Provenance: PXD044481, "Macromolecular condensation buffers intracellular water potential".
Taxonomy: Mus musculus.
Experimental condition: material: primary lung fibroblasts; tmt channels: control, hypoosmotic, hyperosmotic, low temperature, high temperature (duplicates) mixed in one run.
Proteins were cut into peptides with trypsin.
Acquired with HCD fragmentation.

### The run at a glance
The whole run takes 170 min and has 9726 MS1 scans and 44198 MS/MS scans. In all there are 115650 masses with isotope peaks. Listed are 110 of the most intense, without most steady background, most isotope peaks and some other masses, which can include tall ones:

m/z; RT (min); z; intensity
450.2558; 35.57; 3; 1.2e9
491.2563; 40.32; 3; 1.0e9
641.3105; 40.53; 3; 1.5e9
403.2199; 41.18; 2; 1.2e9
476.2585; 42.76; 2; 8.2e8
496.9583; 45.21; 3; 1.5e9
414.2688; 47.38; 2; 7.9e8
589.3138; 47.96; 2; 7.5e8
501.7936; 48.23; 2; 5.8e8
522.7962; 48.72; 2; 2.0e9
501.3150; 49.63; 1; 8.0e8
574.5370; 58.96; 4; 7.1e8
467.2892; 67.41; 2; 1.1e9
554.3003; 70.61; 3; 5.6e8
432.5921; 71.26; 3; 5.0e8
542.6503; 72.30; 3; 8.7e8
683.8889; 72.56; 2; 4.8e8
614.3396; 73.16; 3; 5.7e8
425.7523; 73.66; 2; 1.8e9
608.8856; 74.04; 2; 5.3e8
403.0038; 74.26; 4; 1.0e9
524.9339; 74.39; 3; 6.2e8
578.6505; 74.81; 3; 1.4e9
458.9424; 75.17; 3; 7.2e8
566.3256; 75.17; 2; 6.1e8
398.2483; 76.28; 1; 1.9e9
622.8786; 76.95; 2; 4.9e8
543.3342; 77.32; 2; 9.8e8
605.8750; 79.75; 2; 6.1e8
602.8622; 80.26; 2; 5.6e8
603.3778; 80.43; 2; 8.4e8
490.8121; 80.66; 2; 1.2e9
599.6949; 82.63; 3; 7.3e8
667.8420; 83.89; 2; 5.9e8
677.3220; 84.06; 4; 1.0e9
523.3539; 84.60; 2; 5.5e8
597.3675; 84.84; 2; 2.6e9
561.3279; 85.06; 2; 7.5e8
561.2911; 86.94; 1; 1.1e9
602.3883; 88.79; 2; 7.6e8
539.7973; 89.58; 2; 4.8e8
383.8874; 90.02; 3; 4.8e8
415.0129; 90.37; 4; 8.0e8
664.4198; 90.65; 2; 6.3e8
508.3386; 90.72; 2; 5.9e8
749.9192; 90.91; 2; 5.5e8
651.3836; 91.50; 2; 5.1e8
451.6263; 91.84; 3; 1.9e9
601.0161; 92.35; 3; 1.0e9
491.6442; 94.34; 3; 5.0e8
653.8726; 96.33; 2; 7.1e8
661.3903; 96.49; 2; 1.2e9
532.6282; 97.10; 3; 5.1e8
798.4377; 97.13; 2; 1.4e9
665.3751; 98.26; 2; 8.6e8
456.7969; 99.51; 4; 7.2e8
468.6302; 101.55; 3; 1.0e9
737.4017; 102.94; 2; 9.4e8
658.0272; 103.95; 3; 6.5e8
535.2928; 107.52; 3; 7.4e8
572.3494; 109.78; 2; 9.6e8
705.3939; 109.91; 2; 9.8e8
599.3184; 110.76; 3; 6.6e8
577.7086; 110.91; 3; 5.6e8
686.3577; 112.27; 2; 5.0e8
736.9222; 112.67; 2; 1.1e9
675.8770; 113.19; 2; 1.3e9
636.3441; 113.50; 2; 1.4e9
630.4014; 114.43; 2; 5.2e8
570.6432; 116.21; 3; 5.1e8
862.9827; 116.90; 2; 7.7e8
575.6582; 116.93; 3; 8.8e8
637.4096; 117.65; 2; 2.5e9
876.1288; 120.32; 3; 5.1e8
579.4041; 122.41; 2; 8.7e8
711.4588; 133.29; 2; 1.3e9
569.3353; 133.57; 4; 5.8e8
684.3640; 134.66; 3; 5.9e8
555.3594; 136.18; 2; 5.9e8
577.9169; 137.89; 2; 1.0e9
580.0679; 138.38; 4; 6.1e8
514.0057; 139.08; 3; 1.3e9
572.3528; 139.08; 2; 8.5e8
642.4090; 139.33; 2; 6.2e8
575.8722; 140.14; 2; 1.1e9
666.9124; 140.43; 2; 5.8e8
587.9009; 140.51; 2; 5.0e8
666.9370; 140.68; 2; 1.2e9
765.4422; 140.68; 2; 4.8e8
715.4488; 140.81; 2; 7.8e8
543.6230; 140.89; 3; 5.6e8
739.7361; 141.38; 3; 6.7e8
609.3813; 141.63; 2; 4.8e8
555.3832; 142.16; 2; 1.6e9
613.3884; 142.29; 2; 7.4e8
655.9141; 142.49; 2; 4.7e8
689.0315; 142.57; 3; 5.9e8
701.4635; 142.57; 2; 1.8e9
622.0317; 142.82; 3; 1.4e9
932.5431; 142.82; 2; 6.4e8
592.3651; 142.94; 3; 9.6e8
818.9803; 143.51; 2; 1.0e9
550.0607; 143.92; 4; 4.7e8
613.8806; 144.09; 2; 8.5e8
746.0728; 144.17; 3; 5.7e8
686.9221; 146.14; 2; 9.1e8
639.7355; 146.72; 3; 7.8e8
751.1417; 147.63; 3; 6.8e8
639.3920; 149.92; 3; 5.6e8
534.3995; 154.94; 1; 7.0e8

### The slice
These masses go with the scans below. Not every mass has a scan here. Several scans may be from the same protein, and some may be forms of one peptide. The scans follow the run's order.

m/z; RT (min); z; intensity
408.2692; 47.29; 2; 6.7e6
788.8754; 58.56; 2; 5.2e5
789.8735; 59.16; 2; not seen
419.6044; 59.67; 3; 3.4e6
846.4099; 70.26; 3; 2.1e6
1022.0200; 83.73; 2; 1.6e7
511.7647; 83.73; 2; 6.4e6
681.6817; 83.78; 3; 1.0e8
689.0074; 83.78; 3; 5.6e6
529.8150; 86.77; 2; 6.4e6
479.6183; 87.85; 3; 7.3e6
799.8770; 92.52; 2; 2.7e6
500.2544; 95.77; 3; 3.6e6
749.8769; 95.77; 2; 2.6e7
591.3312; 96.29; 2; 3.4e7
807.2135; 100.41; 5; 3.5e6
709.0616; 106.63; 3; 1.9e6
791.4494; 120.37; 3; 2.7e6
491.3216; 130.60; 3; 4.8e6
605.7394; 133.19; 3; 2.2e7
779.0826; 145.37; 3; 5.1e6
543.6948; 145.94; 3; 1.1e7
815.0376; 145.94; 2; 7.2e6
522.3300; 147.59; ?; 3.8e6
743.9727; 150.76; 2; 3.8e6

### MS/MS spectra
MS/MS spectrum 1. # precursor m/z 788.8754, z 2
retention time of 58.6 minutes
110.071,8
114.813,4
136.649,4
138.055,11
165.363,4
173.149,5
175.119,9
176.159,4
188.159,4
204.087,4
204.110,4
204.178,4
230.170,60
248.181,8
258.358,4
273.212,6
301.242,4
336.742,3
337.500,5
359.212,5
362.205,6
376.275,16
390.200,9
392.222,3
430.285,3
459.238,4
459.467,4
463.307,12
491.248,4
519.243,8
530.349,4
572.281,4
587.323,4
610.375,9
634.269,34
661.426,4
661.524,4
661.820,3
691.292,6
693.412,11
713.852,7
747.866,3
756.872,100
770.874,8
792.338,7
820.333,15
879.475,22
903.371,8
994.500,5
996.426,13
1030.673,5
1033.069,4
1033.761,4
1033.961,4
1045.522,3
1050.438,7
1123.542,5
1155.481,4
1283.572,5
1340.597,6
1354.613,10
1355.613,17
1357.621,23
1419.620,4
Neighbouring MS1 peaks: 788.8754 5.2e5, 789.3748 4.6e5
Hits:
- [TMT6plex]-C[Carbamidomethyl]EDGEM[Oxidation]FSK[TMT6plex]	99%
Source protein: CCN family member 1 (Ccn1, P18406)
Fragment ions:
whole tag 230.170
a_1 362.205
y_1 376.275
b_1 390.200
y_2 463.307
a_2 491.248
b_2 519.243
y_3 610.375
b_3 634.269
b_4 691.292
y_4-CH4SO 693.412
p-CH4SO^2+ 756.872
a_5 792.338
b_5 820.333
y_6-CH4SO 879.475
b_6-CH4SO 903.371
y_7-CH4SO 994.500
b_7-CH4SO 1050.438
y_8-CH4SO 1123.542

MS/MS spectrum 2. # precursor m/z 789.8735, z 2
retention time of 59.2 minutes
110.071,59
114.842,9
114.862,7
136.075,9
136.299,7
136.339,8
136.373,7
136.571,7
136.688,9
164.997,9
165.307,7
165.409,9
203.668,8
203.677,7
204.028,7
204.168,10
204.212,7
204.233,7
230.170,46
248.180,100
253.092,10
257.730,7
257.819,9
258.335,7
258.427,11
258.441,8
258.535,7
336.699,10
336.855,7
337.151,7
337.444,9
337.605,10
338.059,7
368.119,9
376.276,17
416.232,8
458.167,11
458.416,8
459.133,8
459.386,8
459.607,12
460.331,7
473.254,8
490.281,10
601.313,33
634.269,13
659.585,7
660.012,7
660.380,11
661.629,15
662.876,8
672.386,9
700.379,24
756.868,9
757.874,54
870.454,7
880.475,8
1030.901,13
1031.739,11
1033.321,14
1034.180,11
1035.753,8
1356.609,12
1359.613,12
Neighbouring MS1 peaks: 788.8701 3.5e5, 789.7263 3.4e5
Hits: unknown

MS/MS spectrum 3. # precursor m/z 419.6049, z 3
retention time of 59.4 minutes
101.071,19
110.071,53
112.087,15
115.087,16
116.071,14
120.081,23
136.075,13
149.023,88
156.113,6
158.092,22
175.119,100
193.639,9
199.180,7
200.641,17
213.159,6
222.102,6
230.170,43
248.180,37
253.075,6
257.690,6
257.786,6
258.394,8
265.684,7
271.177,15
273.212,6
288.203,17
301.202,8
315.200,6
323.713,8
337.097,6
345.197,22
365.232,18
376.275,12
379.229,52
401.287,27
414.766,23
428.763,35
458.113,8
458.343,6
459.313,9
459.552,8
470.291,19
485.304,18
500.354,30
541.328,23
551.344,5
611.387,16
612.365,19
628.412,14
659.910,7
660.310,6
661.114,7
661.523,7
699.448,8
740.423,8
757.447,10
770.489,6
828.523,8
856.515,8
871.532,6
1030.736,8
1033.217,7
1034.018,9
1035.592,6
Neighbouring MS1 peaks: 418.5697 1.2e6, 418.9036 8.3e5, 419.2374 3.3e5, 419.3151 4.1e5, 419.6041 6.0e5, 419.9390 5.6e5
Hits:
- [TMT6plex]-RTAAQVLIR	99%
Source protein: aldose reductase (Akr1b10, Q8BIV6)
Fragment ions:
immonium Q 101.071
immonium R-NH3 112.087
y_1-NH3 158.092
y_1 175.119
b_1^2+ 193.639
int. VL 213.159
whole tag 230.170
y_2-NH3 271.177
y_2 288.203
b_4^2+ 315.200
b_5^2+ 379.229
y_3 401.287
b_6^2+ 428.763
b_2-NH3 470.291
b_7^2+ 485.304
y_4 500.354
b_3-NH3 541.328
b_4-H2O 611.387
b_4-NH3 612.365
y_5 628.412
y_6 699.448
b_5-NH3 740.423
b_5 757.447
y_7 770.489
a_6 828.523
b_6 856.515
y_8 871.532

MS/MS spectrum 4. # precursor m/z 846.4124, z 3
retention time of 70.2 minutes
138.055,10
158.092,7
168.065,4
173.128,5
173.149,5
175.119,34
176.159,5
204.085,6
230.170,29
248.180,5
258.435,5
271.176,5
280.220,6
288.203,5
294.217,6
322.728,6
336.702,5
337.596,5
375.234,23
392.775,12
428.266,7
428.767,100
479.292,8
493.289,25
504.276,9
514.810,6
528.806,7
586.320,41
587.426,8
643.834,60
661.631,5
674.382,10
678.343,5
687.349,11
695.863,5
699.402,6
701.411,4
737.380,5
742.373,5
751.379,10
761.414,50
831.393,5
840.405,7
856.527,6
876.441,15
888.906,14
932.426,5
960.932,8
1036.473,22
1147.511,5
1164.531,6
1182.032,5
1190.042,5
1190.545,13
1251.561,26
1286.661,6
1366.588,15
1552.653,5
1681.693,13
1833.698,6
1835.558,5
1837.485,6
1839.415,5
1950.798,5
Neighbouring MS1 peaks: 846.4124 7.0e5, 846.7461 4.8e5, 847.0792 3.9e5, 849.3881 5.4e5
Hits:
- [TMT6plex]-K[TMT6plex]GPDEADDSQC[Carbamidomethyl]DSGIESLR	99%
Source protein: NF-kappa-B inhibitor epsilon (Nfkbie, O54910)
Fragment ions:
y_1-NH3 158.092
y_1 175.119
whole tag 230.170
y_2-NH3 271.176
y_2 288.203
b_1^2+ 294.217
b_2^2+ 322.728
y_3 375.234
b_4^2+ 428.767
b_5^2+ 493.289
y_4 504.276
b_6^2+ 528.806
b_7^2+ 586.320
b_1 587.426
b_8^2+ 643.834
y_6 674.382
b_9-H2O^2+ 678.343
b_9^2+ 687.349
b_10-H2O^2+ 742.373
b_10^2+ 751.379
y_7 761.414
b_11^2+ 831.393
p-H2O^3+ 840.405
b_4 856.527
y_8 876.441
b_12^2+ 888.906
b_13^2+ 932.426
b_14^2+ 960.932
y_9 1036.473
y_10-NH3 1147.511
y_10 1164.531
y_11 1251.561
b_8 1286.661
y_12 1366.588
y_14 1552.653
y_15 1681.693
y_18 1950.798

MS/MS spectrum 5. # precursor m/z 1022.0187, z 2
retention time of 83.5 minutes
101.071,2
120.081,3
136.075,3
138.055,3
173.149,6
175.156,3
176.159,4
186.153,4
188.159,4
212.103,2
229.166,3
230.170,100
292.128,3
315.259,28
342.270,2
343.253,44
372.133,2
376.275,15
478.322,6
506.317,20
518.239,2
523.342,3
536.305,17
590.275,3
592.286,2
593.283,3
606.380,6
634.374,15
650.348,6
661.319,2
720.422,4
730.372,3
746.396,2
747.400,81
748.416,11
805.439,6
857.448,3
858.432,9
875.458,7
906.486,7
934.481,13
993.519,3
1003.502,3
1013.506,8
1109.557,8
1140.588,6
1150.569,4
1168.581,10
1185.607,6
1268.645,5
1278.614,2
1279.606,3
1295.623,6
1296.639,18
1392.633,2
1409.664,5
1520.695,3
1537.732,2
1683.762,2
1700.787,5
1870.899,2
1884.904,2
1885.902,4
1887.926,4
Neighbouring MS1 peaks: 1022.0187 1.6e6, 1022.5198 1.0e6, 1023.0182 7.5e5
Hits:
- [TMT6plex]-IYQNGESFQPNC[Carbamidomethyl]K[TMT6plex]	99%
Source protein: CCN family member 1 (Ccn1, P18406)
Fragment ions:
immonium Q 101.071
immonium F 120.081
immonium Y 136.075
int. PN 212.103
whole tag 230.170
int. YQ 292.128
a_1 315.259
b_1 343.253
int. PNC[Carbamidomethyl] 372.133
y_1 376.275
a_2 478.322
b_2 506.317
y_2 536.305
a_3 606.380
b_3 634.374
y_3 650.348
a_4 720.422
y_4-NH3 730.372
y_4 747.400
b_4 748.416
b_5 805.439
y_5-NH3 858.432
y_5 875.458
a_6 906.486
b_6 934.481
b_7-H2O 1003.502
p-NH3^2+ 1013.506
y_7 1109.557
a_8 1140.588
b_8-H2O 1150.569
b_8 1168.581
a_9 1268.645
b_9-NH3 1279.606
y_9 1295.623
b_9 1296.639
y_10-NH3 1392.633
y_10 1409.664
y_11-NH3 1520.695
y_11 1537.732
y_12-NH3 1683.762
y_12 1700.787

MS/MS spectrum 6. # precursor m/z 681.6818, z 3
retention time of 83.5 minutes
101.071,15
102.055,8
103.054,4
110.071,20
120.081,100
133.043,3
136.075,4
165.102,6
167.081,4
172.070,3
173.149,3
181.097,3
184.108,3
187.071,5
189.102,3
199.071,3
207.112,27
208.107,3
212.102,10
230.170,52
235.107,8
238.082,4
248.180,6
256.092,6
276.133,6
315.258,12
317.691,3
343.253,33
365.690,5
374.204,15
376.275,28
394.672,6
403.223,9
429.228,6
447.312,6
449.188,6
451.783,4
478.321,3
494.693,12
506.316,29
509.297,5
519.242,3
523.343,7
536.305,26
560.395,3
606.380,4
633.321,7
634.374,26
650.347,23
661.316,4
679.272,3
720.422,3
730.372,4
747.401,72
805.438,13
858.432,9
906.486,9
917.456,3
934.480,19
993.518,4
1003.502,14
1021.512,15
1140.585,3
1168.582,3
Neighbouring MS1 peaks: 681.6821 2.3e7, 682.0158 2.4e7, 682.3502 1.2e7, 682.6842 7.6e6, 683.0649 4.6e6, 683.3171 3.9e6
Same neutral mass as scan 5, in a different charge state and at about the same time. Shared peaks include that scan's b_3, b_5, b_6, b_8, y_1, y_2, y_3 and y_4.
Hits:
- [TMT6plex]-IYQNGESFQPNC[Carbamidomethyl]K[TMT6plex]	99%
Source protein: CCN family member 1 (Ccn1, P18406)
Fragment ions:
immonium Q 101.071
immonium E 102.055
immonium F 120.081
immonium C(cam) 133.043
immonium Y 136.075
int. NG 172.070
int. PN-CO 184.108
int. GE 187.071
int. SF-CO 207.112
int. PN 212.102
whole tag 230.170
int. SF 235.107
int. FQ 276.133
a_1 315.258
b_1 343.253
y_4-NH3^2+ 365.690
y_4^2+ 374.204
y_1 376.275
a_2 478.321
b_2 506.316
y_2 536.305
a_3 606.380
y_3-NH3 633.321
b_3 634.374
y_3 650.347
y_4-NH3 730.372
y_4 747.401
b_5 805.438
y_5-NH3 858.432
a_6 906.486
b_6-NH3 917.456
b_6 934.480
a_7 993.518
b_7-H2O 1003.502
b_7 1021.512
a_8 1140.585
b_8 1168.582

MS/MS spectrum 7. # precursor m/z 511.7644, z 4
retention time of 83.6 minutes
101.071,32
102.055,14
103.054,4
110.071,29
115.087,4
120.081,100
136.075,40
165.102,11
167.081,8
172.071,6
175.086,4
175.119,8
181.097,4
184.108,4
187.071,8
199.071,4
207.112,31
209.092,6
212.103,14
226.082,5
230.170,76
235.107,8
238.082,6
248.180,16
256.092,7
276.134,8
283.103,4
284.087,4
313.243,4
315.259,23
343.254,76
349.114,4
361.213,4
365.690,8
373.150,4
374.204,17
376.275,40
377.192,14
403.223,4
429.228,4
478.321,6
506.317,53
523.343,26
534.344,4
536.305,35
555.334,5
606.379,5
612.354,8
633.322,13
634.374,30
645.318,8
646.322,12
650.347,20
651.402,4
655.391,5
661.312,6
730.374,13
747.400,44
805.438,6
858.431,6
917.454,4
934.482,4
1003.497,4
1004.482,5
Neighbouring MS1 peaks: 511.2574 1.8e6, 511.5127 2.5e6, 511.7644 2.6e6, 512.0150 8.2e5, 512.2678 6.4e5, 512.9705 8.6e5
Hits:
- [TMT6plex]-IYQNGESFQPNC[Carbamidomethyl]K[TMT6plex] picked at isotope +1	99%
Source protein: CCN family member 1 (Ccn1, P18406)
Fragment ions:
immonium Q 101.071
immonium E 102.055
immonium F 120.081
immonium Y 136.075
int. NG 172.071
int. PN-CO 184.108
int. GE 187.071
int. SF-CO 207.112
int. PN 212.103
whole tag 230.170
int. SF 235.107
int. FQ 276.134
a_1 315.259
b_1 343.254
y_4-NH3^2+ 365.690
y_4^2+ 374.204
y_1 376.275
a_2 478.321
b_2 506.317
y_2 536.305
a_3 606.379
y_3-NH3 633.322
b_3 634.374
y_3 650.347
y_4-NH3 730.374
y_4 747.400
b_5 805.438
y_5-NH3 858.431
b_6-NH3 917.454
b_6 934.482
b_7-H2O 1003.497
b_7-NH3 1004.482

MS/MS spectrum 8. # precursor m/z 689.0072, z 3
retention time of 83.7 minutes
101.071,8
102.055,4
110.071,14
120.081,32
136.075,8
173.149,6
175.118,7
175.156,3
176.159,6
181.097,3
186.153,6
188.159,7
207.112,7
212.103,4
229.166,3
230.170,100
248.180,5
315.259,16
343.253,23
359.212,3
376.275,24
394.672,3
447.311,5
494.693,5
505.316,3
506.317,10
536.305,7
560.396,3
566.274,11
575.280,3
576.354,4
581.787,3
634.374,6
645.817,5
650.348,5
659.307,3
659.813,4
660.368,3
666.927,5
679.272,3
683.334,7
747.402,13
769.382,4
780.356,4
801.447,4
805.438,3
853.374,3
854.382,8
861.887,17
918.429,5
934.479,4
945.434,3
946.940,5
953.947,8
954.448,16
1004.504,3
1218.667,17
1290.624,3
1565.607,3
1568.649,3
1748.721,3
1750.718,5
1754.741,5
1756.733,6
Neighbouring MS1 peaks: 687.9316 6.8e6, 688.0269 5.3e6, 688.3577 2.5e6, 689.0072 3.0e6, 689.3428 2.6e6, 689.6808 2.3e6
Hits: no peptide assigned

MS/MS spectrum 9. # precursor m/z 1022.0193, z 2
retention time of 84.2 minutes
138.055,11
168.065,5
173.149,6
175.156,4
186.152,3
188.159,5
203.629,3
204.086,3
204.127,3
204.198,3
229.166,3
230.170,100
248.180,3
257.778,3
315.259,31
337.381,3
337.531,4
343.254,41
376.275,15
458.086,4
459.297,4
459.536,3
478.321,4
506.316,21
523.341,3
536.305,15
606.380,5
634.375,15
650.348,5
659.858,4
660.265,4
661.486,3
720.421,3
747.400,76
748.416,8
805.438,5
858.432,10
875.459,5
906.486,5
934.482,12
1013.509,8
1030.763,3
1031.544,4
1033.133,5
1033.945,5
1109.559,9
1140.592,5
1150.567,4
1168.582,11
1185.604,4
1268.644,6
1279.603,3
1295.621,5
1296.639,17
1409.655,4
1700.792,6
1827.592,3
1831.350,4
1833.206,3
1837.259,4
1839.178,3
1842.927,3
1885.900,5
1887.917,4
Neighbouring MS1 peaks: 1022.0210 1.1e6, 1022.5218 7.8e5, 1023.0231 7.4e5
Same neutral mass as scan 6, in a different charge state. Shared peaks include that scan's b_3, b_5, b_6, b_8, y_1, y_2, y_3 and y_4.
Hits:
- [TMT6plex]-IYQNGESFQPNC[Carbamidomethyl]K[TMT6plex]	99%
Source protein: CCN family member 1 (Ccn1, P18406)
Fragment ions:
whole tag 230.170
a_1 315.259
b_1 343.254
y_1 376.275
a_2 478.321
b_2 506.316
y_2 536.305
a_3 606.380
b_3 634.375
y_3 650.348
a_4 720.421
y_4 747.400
b_4 748.416
b_5 805.438
y_5-NH3 858.432
y_5 875.459
a_6 906.486
b_6 934.482
p-NH3^2+ 1013.509
y_7 1109.559
a_8 1140.592
b_8-H2O 1150.567
b_8 1168.582
a_9 1268.644
b_9-NH3 1279.603
y_9 1295.621
b_9 1296.639
y_10 1409.655
y_12 1700.792

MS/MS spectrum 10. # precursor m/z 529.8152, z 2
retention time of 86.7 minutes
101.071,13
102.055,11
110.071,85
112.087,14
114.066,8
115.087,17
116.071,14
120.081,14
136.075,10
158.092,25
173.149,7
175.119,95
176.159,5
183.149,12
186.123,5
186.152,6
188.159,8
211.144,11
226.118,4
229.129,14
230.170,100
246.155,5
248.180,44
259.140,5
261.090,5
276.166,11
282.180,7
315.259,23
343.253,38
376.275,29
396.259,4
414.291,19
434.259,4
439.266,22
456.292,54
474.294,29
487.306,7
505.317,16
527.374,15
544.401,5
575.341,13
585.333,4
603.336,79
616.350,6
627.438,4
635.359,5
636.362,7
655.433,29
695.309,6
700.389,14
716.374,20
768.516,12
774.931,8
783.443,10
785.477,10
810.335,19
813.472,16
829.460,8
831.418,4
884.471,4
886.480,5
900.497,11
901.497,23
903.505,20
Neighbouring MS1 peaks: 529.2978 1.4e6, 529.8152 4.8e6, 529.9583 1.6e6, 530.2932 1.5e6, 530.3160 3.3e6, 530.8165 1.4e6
Hits:
- [TMT6plex]-IMEPLAR	99%
Source protein: Protein CEBPZOS (Cebpzos, Q8BTE5)
Fragment ions:
immonium E 102.055
immonium R-NH3 112.087
y_1-NH3 158.092
y_1 175.119
y_2-NH3 229.129
whole tag 230.170
y_2 246.155
int. PLA 282.180
a_1 315.259
b_1 343.253
y_4-NH3 439.266
y_4 456.292
b_2 474.294
a_3 575.341
y_5 585.333
b_3 603.336
b_4 700.389
y_6 716.374
a_5 785.477
b_5 813.472

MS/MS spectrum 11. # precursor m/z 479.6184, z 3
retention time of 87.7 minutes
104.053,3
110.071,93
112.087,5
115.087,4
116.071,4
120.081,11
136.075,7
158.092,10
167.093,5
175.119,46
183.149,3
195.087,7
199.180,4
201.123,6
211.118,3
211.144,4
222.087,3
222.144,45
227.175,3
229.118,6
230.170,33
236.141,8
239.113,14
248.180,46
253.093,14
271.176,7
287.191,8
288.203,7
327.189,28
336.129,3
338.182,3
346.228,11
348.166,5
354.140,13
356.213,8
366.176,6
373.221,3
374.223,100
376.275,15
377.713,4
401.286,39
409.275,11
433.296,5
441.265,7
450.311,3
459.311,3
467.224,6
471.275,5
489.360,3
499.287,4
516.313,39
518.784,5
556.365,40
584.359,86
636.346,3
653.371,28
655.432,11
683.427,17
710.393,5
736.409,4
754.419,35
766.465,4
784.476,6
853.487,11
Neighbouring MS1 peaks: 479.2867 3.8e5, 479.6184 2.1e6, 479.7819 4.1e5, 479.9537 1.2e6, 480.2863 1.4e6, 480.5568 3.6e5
Hits:
- [TMT6plex]-GSPLVTHDLLR	99%
Source protein: E3 ubiquitin-protein ligase HECTD1 (Hectd1, Q69ZR2)
Fragment ions:
immonium H 110.071
immonium R-NH3 112.087
y_1-NH3 158.092
y_1 175.119
int. PL-CO 183.149
int. LL-CO 199.180
int. VT 201.123
int. TH-CO 211.118
int. PL 211.144
int. LL 227.175
int. DL 229.118
whole tag 230.170
int. TH 239.113
int. HD 253.093
y_2-NH3 271.176
b_1 287.191
y_2 288.203
y_5^2+ 327.189
int. THD-H2O 336.129
int. VTH 338.182
a_2 346.228
int. THD 354.140
b_2-H2O 356.213
int. HDL 366.176
b_2 374.223
y_6^2+ 377.713
y_3 401.286
int. THDL 467.224
b_3 471.275
y_4-NH3 499.287
y_4 516.313
b_8^2+ 518.784
a_4 556.365
b_4 584.359
y_5-NH3 636.346
y_5 653.371
a_5 655.432
b_5 683.427
y_6-H2O 736.409
y_6 754.419
b_6-H2O 766.465
b_6 784.476
y_7 853.487

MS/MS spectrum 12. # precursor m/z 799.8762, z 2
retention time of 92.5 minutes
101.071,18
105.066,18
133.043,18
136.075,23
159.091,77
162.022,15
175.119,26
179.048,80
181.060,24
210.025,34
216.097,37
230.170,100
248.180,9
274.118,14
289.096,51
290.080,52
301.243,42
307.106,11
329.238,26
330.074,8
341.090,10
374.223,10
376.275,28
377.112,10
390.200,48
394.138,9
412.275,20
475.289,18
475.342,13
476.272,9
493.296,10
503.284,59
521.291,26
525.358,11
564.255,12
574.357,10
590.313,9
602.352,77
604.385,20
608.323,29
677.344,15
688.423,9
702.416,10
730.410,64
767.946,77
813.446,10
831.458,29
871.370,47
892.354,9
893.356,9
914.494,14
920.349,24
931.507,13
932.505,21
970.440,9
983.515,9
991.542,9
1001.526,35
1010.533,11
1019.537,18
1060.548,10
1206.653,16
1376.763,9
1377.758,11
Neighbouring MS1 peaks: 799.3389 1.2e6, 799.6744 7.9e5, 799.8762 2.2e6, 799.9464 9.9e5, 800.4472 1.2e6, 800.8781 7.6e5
Hits:
- [TMT6plex]-C[Carbamidomethyl]IVQTTSWSQC[Carbamidomethyl]	99%
Source protein: CCN family member 1 (Ccn1, P18406)
Fragment ions:
immonium Q 101.071
immonium C(cam) 133.043
immonium W 159.091
y_1 179.048
whole tag 230.170
y_2-H2O 289.096
y_2-NH3 290.080
y_2 307.106
y_3-NH3 377.112
b_1 390.200
y_3 394.138
a_2 475.289
b_2 503.284
a_3 574.357
b_3 602.352
a_4 702.416
b_4 730.410
b_5-H2O 813.446
b_5 831.458
b_6-H2O 914.494
b_6 932.505
a_7 991.542
b_7-H2O 1001.526
b_7 1019.537

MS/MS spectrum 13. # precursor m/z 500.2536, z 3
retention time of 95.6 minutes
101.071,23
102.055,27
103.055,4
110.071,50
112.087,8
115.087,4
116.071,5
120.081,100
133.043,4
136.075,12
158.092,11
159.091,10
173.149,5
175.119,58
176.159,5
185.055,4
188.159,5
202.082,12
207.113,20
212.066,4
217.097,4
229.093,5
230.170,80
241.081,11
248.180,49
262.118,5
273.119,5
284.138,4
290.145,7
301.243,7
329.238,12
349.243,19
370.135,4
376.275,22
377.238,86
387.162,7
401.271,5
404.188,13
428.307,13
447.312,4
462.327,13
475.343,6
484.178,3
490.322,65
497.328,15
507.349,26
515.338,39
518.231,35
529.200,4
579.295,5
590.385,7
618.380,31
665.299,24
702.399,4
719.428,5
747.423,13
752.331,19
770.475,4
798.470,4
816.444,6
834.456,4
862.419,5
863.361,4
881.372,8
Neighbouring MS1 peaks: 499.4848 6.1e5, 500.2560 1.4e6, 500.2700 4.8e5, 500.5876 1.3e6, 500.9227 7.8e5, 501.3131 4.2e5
Hits:
- [TMT6plex]-FLQESFNNDR	99%
Source protein: Cullin-3 (Cul3, Q9JLV5)
Fragment ions:
immonium Q 101.071
immonium E 102.055
immonium R-NH3 112.087
immonium F 120.081
y_1-NH3 158.092
y_1 175.119
int. NN 229.093
whole tag 230.170
int. FN 262.118
y_2-NH3 273.119
y_2 290.145
a_1 349.243
b_1 377.238
y_3-NH3 387.162
y_3 404.188
a_2 462.327
b_2 490.322
y_4 518.231
a_3 590.385
b_3 618.380
y_5 665.299
a_4 719.428
b_4 747.423
y_6 752.331
b_5-H2O 816.444
b_5 834.456
y_7-H2O 863.361
y_7 881.372

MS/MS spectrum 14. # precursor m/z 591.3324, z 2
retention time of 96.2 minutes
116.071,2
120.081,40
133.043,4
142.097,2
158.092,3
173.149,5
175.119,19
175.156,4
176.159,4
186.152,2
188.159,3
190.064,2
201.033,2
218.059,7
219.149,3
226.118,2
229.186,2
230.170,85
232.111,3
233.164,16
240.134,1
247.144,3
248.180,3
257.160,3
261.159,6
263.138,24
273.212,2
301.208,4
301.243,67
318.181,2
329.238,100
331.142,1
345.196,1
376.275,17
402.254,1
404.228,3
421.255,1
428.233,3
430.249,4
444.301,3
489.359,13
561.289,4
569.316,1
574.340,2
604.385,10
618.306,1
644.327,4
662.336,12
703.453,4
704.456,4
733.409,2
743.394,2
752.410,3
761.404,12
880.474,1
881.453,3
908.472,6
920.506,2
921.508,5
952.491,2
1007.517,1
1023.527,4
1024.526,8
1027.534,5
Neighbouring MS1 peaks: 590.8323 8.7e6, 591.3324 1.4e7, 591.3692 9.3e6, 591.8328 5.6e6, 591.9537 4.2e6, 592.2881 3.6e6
Hits:
- [TMT6plex]-AEMTVFVR	99%
Source protein: Heme-binding protein 2 (Hebp2, Q9WU63)
Fragment ions:
immonium F 120.081
y_1-NH3 158.092
y_1 175.119
whole tag 230.170
y_2-NH3 257.160
a_1 273.212
b_1 301.208
a_2 402.254
y_3-NH3 404.228
y_3 421.255
b_2 430.249
b_3 561.289
b_4-H2O 644.327
b_4 662.336
a_5 733.409
b_5-H2O 743.394
y_6 752.410
b_5 761.404
a_6 880.474
y_7 881.453
b_6 908.472

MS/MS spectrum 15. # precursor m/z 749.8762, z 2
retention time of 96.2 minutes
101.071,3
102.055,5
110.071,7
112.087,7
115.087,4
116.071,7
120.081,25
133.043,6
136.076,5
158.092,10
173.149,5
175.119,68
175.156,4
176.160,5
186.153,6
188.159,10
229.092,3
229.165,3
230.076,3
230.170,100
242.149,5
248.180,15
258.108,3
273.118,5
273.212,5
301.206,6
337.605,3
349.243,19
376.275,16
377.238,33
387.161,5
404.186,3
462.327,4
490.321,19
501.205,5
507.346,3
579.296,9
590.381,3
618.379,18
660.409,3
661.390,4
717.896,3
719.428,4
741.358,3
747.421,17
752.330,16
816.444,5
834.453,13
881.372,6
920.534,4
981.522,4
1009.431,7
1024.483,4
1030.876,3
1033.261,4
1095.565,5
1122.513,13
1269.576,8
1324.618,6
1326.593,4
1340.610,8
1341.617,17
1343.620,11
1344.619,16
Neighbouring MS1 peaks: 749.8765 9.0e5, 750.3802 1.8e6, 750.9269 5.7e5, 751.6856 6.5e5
The same neutral mass as scan 13, at another charge. Recurring here: scan 13's b_2, b_3, b_4, b_5, y_1, y_3, y_6 and y_7.
Hits:
- [TMT6plex]-FLQESFNNDR	99%
Source protein: Cullin-3 (Cul3, Q9JLV5)
Fragment ions:
immonium Q 101.071
immonium E 102.055
immonium R-NH3 112.087
immonium F 120.081
y_1-NH3 158.092
y_1 175.119
int. NN 229.092
int. ND 230.076
whole tag 230.170
int. LQ 242.149
int. QE 258.108
y_2-NH3 273.118
a_1 349.243
b_1 377.238
y_3-NH3 387.161
y_3 404.186
a_2 462.327
b_2 490.321
y_4-NH3 501.205
a_3 590.381
b_3 618.379
a_4 719.428
p-NH3^2+ 741.358
b_4 747.421
y_6 752.330
b_5-H2O 816.444
b_5 834.453
y_7 881.372
b_6 981.522
y_8 1009.431
b_7 1095.565
y_9 1122.513

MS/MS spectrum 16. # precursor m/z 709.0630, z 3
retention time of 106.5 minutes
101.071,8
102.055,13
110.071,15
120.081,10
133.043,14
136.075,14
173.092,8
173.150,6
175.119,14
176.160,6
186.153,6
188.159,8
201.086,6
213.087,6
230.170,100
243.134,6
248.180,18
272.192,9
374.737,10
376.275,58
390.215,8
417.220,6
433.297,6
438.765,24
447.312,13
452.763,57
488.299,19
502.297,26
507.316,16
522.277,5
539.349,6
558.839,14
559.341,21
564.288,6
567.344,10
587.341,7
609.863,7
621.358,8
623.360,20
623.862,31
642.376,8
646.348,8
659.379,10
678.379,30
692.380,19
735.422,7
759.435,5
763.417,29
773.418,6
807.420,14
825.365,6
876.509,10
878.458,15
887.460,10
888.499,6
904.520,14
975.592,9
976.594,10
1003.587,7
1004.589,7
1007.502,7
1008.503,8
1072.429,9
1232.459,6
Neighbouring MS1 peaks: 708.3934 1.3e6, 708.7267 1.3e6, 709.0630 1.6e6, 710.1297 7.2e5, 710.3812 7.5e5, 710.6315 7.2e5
Hits:
- [TMT6plex]-RYNLQVLEAEGNMK[TMT6plex] picked at isotope +2	99%
Source protein: FAD synthase (Flad1, Q8R123)
Fragment ions:
immonium Q 101.071
immonium E 102.055
immonium Y 136.075
whole tag 230.170
y_1 376.275
b_5^2+ 452.763
b_6^2+ 502.297
y_2 507.316
b_7^2+ 558.839
b_7^2+ M+1 559.341
y_3 621.358
b_8^2+ 623.360
b_8^2+ M+1 623.862
b_3-NH3 646.348
y_4 678.379
b_4-NH3 759.435
y_5 807.420
y_6 878.458
b_5 904.520
a_6 975.592
a_6 M+1 976.594
b_6 1003.587
b_6 M+1 1004.589
y_7 1007.502
y_7 M+1 1008.503

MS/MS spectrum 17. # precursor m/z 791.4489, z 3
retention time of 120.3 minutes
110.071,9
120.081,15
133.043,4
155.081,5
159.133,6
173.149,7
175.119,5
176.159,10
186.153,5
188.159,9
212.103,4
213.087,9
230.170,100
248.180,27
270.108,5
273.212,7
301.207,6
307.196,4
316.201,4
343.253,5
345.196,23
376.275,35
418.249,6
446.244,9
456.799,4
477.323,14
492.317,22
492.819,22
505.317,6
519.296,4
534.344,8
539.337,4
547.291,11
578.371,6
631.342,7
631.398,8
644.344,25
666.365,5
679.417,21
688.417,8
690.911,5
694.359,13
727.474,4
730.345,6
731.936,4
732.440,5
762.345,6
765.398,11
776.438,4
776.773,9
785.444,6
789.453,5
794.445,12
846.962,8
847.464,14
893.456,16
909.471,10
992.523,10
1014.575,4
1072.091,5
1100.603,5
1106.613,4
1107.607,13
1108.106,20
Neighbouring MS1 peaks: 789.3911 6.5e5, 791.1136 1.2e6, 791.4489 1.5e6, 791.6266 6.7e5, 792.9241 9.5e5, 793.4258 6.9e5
Hits:
- [TMT6plex]-DTTFAQVLK[TMT6plex]DDTTTK[TMT6plex] picked at isotope +1	99%
Source protein: CCR4-NOT transcription complex subunit 9 (Cnot9, Q9JKY0)
Fragment ions:
immonium F 120.081
whole tag 230.170
b_1 345.196
y_1 376.275
a_2 418.249
b_2 446.244
y_2 477.323
a_3 519.296
b_3 547.291
y_3 578.371
a_4 666.365
y_4 679.417
b_4 694.359
b_9^2+ 731.936
b_9^2+ M+1 732.440
b_5 765.398
y_5-H2O 776.438
p-NH3^3+ 785.444
b_10^2+ 789.453
y_5 794.445
b_11^2+ 846.962
b_11^2+ M+1 847.464
b_6 893.456
y_6 909.471
b_7 992.523

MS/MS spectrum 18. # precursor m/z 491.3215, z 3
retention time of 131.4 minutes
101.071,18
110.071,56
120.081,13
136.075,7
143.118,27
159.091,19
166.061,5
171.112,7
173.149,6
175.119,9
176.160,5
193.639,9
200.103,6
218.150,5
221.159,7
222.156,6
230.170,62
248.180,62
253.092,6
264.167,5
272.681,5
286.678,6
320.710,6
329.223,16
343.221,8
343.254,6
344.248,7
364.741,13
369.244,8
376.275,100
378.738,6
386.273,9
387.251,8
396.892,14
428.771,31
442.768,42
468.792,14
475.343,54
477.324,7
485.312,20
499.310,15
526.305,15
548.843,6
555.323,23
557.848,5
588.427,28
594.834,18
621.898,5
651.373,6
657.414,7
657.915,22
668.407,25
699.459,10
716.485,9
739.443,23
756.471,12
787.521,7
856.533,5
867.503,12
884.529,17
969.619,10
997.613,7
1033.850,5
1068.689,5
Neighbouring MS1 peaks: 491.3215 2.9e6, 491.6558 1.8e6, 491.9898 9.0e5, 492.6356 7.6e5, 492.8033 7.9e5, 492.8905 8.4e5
Hits:
- [TMT6plex]-RWLAQLVK[TMT6plex]	99%
Source protein: CCR4-NOT transcription complex subunit 9 (Cnot9, Q9JKY0)
Fragment ions:
immonium Q 101.071
immonium W 159.091
b_1^2+ 193.639
int. AQ 200.103
whole tag 230.170
b_2^2+ 286.678
b_3^2+ 343.221
y_1 376.275
b_4^2+ 378.738
b_1 386.273
b_5^2+ 442.768
y_2 475.343
b_6^2+ 499.310
b_7^2+ 548.843
b_2-NH3 555.323
y_3 588.427
b_3-NH3 668.407
y_4-NH3 699.459
y_4 716.485
b_4-NH3 739.443
b_4 756.471
y_5 787.521
a_5 856.533
b_5-NH3 867.503
b_5 884.529
a_6 969.619
b_6 997.613

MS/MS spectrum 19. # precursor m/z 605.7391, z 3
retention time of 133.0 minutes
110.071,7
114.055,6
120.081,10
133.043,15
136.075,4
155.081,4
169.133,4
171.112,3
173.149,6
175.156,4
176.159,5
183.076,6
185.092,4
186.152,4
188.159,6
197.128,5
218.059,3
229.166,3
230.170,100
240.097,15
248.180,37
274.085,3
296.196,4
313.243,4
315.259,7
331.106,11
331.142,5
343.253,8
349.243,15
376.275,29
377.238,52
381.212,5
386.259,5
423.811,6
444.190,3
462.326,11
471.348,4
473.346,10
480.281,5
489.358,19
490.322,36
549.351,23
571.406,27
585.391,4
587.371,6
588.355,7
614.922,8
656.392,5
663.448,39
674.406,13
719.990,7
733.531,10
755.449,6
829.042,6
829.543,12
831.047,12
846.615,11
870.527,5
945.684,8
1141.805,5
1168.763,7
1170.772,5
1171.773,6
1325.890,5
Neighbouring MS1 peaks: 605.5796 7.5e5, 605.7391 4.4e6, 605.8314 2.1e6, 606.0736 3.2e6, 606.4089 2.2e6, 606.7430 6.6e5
Hits:
- [TMT6plex]-FLPSPVVIK[TMT6plex]K[TMT6plex]	99%
Source protein: Cullin-3 (Cul3, Q9JLV5)
Fragment ions:
immonium F 120.081
int. PV-CO 169.133
int. PS 185.092
int. PV 197.128
whole tag 230.170
int. PVV 296.196
a_1 349.243
y_1 376.275
b_1 377.238
int. PSPV 381.212
y_3^2+ 423.811
a_2 462.326
int. IK[TMT6plex] 471.348
y_4^2+ 473.346
int. PSPVV 480.281
b_2 490.322
y_6^2+ 571.406
b_3 587.371
y_7^2+ 614.922
b_4-H2O 656.392
y_8^2+ 663.448
b_4 674.406
y_9^2+ 719.990
y_2 733.531
y_3 846.615
b_6 870.527
y_4 945.684
y_6 1141.805
y_8 1325.890

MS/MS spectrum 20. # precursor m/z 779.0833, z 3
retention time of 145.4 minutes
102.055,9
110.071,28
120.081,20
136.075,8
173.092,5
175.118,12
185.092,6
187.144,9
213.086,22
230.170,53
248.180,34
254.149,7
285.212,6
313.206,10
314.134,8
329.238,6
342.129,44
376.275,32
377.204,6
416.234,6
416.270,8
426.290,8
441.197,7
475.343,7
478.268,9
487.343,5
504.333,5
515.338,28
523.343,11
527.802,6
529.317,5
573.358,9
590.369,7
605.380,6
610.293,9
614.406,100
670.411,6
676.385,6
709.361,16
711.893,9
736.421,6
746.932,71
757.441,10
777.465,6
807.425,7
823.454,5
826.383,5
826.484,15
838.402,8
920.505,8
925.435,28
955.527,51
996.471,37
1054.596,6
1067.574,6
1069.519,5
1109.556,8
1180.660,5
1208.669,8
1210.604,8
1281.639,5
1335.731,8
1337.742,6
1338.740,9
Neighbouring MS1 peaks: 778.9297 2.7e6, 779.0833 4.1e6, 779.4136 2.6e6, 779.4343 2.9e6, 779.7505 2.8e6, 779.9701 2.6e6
Hits:
- [TMT6plex]-VSVVPDEVATIASEVNSFSR	99%
Source protein: FAD synthase (Flad1, Q8R123)
Fragment ions:
immonium E 102.055
immonium F 120.081
int. AT 173.092
y_1 175.118
int. PD-CO 185.092
int. PD 213.086
whole tag 230.170
b_1 329.238
int. PDE 342.129
b_2 416.270
int. VPDE 441.197
a_3 487.343
b_3 515.338
y_5 610.293
b_4 614.406
y_6 709.361
b_6 826.484
y_7 838.402
y_8 925.435
b_7 955.527
y_9 996.471
b_8 1054.596
y_10 1109.556
b_10-H2O 1208.669
y_11 1210.604
y_12 1281.639
Likely also present: [TMT6plex]-ADIFMFDEPSSYLDVK[TMT6plex] (3+, m/z 779.07): y_1 376.275, b_2 416.234, y_2 475.343, b_3 529.317, y_3 590.369, b_4 676.385, b_5 807.425, b_7 1069.519

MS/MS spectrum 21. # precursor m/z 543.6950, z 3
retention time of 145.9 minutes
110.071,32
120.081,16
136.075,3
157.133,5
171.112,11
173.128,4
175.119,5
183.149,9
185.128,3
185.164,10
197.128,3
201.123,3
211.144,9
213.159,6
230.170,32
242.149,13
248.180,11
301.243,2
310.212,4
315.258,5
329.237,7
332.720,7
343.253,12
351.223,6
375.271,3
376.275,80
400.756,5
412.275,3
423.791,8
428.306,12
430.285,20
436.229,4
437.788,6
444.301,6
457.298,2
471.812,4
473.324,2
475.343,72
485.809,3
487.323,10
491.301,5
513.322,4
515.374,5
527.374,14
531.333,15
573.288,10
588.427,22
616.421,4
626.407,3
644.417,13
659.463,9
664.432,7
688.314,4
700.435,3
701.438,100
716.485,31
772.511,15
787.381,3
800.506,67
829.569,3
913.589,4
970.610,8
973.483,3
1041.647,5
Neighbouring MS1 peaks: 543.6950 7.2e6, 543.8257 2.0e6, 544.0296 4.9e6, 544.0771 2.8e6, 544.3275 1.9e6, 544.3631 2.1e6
Hits:
- [TMT6plex]-LTSLGVIGALVK[TMT6plex]	99%
Source protein: CCR4-NOT transcription complex subunit 9 (Cnot9, Q9JKY0)
Fragment ions:
int. AL-CO 157.133
int. LG 171.112
int. SL-CO 173.128
int. AL 185.128
int. VI-CO 185.164
int. SL 201.123
int. VI 213.159
whole tag 230.170
int. IGA 242.149
a_1 315.258
b_1 343.253
y_1 376.275
b_2 444.301
y_2 475.343
b_3-H2O 513.322
b_3 531.333
y_3 588.427
a_4 616.421
b_4-H2O 626.407
b_4 644.417
y_4 659.463
b_5 701.438
y_5 716.485
a_6 772.511
b_6 800.506
y_6 829.569
b_7 913.589
b_8 970.610
b_9 1041.647
Likely also present: [TMT6plex]-VVVHPLVLLSVVDHFNR (4+, m/z 543.83): y_1 175.119, b_2 428.306, y_3 436.229, b_3 527.374, y_4 573.288, b_4 664.432, y_5 688.314, y_6 787.381, y_8 973.483

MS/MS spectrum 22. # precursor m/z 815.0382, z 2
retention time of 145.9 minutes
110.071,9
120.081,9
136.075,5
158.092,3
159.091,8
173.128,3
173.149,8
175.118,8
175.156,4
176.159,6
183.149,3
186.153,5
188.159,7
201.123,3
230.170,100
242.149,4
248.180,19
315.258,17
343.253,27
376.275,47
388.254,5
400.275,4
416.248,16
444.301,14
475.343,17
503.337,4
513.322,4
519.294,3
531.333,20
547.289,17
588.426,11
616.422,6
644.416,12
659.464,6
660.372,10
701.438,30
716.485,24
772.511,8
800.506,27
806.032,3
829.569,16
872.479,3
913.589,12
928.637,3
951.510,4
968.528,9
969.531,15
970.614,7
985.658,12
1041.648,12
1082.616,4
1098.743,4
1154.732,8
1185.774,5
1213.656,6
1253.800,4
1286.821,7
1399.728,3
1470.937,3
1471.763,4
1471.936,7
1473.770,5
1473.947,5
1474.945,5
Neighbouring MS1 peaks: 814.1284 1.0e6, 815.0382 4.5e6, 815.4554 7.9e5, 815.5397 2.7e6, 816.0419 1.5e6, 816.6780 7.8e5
The same neutral mass as scan 21, at another charge and at about the same time. The peaks in common include scan 21's b_8, b_9, y_1, y_2, y_3, y_4, y_5 and y_6.
Hits:
- [TMT6plex]-LTSLGVIGALVK[TMT6plex]	99%
Source protein: CCR4-NOT transcription complex subunit 9 (Cnot9, Q9JKY0)
Fragment ions:
int. SL-CO 173.128
int. SL 201.123
whole tag 230.170
int. IGA 242.149
a_1 315.258
b_1 343.253
y_1 376.275
b_2 444.301
y_2 475.343
a_3 503.337
b_3-H2O 513.322
b_3 531.333
y_3 588.426
a_4 616.422
b_4 644.416
y_4 659.464
b_5 701.438
y_5 716.485
a_6 772.511
b_6 800.506
p-H2O^2+ 806.032
y_6 829.569
b_7 913.589
y_7 928.637
b_8 970.614
y_8 985.658
b_9 1041.648
y_9 1098.743
b_10 1154.732
y_10 1185.774
b_11 1253.800
y_11 1286.821

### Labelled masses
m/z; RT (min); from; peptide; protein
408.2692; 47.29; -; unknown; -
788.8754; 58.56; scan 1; [TMT6plex]-C[Carbamidomethyl]EDGEM[Oxidation]FSK[TMT6plex]; Ccn1
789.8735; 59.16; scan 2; unknown; -
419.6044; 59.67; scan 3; [TMT6plex]-RTAAQVLIR; Akr1b10
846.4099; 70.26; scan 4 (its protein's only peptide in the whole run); [TMT6plex]-K[TMT6plex]GPDEADDSQC[Carbamidomethyl]DSGIESLR; Nfkbie (rests on one peptide)
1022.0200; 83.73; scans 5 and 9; [TMT6plex]-IYQNGESFQPNC[Carbamidomethyl]K[TMT6plex]; Ccn1
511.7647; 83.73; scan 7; [TMT6plex]-IYQNGESFQPNC[Carbamidomethyl]K[TMT6plex] picked at isotope +1; Ccn1
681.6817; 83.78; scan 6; [TMT6plex]-IYQNGESFQPNC[Carbamidomethyl]K[TMT6plex]; Ccn1
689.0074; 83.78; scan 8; unknown; -
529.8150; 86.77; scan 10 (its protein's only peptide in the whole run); [TMT6plex]-IMEPLAR; Cebpzos (rests on one peptide)
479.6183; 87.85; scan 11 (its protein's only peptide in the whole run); [TMT6plex]-GSPLVTHDLLR; Hectd1 (rests on one peptide)
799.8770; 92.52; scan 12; [TMT6plex]-C[Carbamidomethyl]IVQTTSWSQC[Carbamidomethyl]; Ccn1
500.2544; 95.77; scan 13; [TMT6plex]-FLQESFNNDR; Cul3
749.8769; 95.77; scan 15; [TMT6plex]-FLQESFNNDR; Cul3
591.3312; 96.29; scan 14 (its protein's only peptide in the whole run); [TMT6plex]-AEMTVFVR; Hebp2 (rests on one peptide)
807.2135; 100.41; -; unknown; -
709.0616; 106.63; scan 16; [TMT6plex]-RYNLQVLEAEGNMK[TMT6plex] picked at isotope +2; Flad1
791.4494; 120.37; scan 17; [TMT6plex]-DTTFAQVLK[TMT6plex]DDTTTK[TMT6plex] picked at isotope +1; Cnot9
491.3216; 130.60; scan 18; [TMT6plex]-RWLAQLVK[TMT6plex]; Cnot9
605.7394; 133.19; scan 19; [TMT6plex]-FLPSPVVIK[TMT6plex]K[TMT6plex]; Cul3
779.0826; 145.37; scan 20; [TMT6plex]-VSVVPDEVATIASEVNSFSR; Flad1
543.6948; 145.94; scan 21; [TMT6plex]-LTSLGVIGALVK[TMT6plex]; Cnot9
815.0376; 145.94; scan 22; [TMT6plex]-LTSLGVIGALVK[TMT6plex]; Cnot9
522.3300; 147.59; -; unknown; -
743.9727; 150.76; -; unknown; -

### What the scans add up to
- Scans 1, 5, 6, 7, 9 and 12: 3 peptides of CCN family member 1 (Ccn1, P18406). These scans cover residues 106-118, 227-237 and 335-343 of its 379 residues.
- Scans 13, 15 and 19: 2 peptides of Cullin-3 (Cul3, Q9JLV5). These scans cover residues 355-364 and 734-743 of its 768 residues.
- Scans 16 and 20: 2 peptides of FAD synthase (Flad1, Q8R123). These scans cover residues 54-73 and 360-373 of its 492 residues.
- Scans 17, 18, 21 and 22: 3 peptides of CCR4-NOT transcription complex subunit 9 (Cnot9, Q9JKY0). These scans cover residues 137-148 and 259-281 of its 299 residues.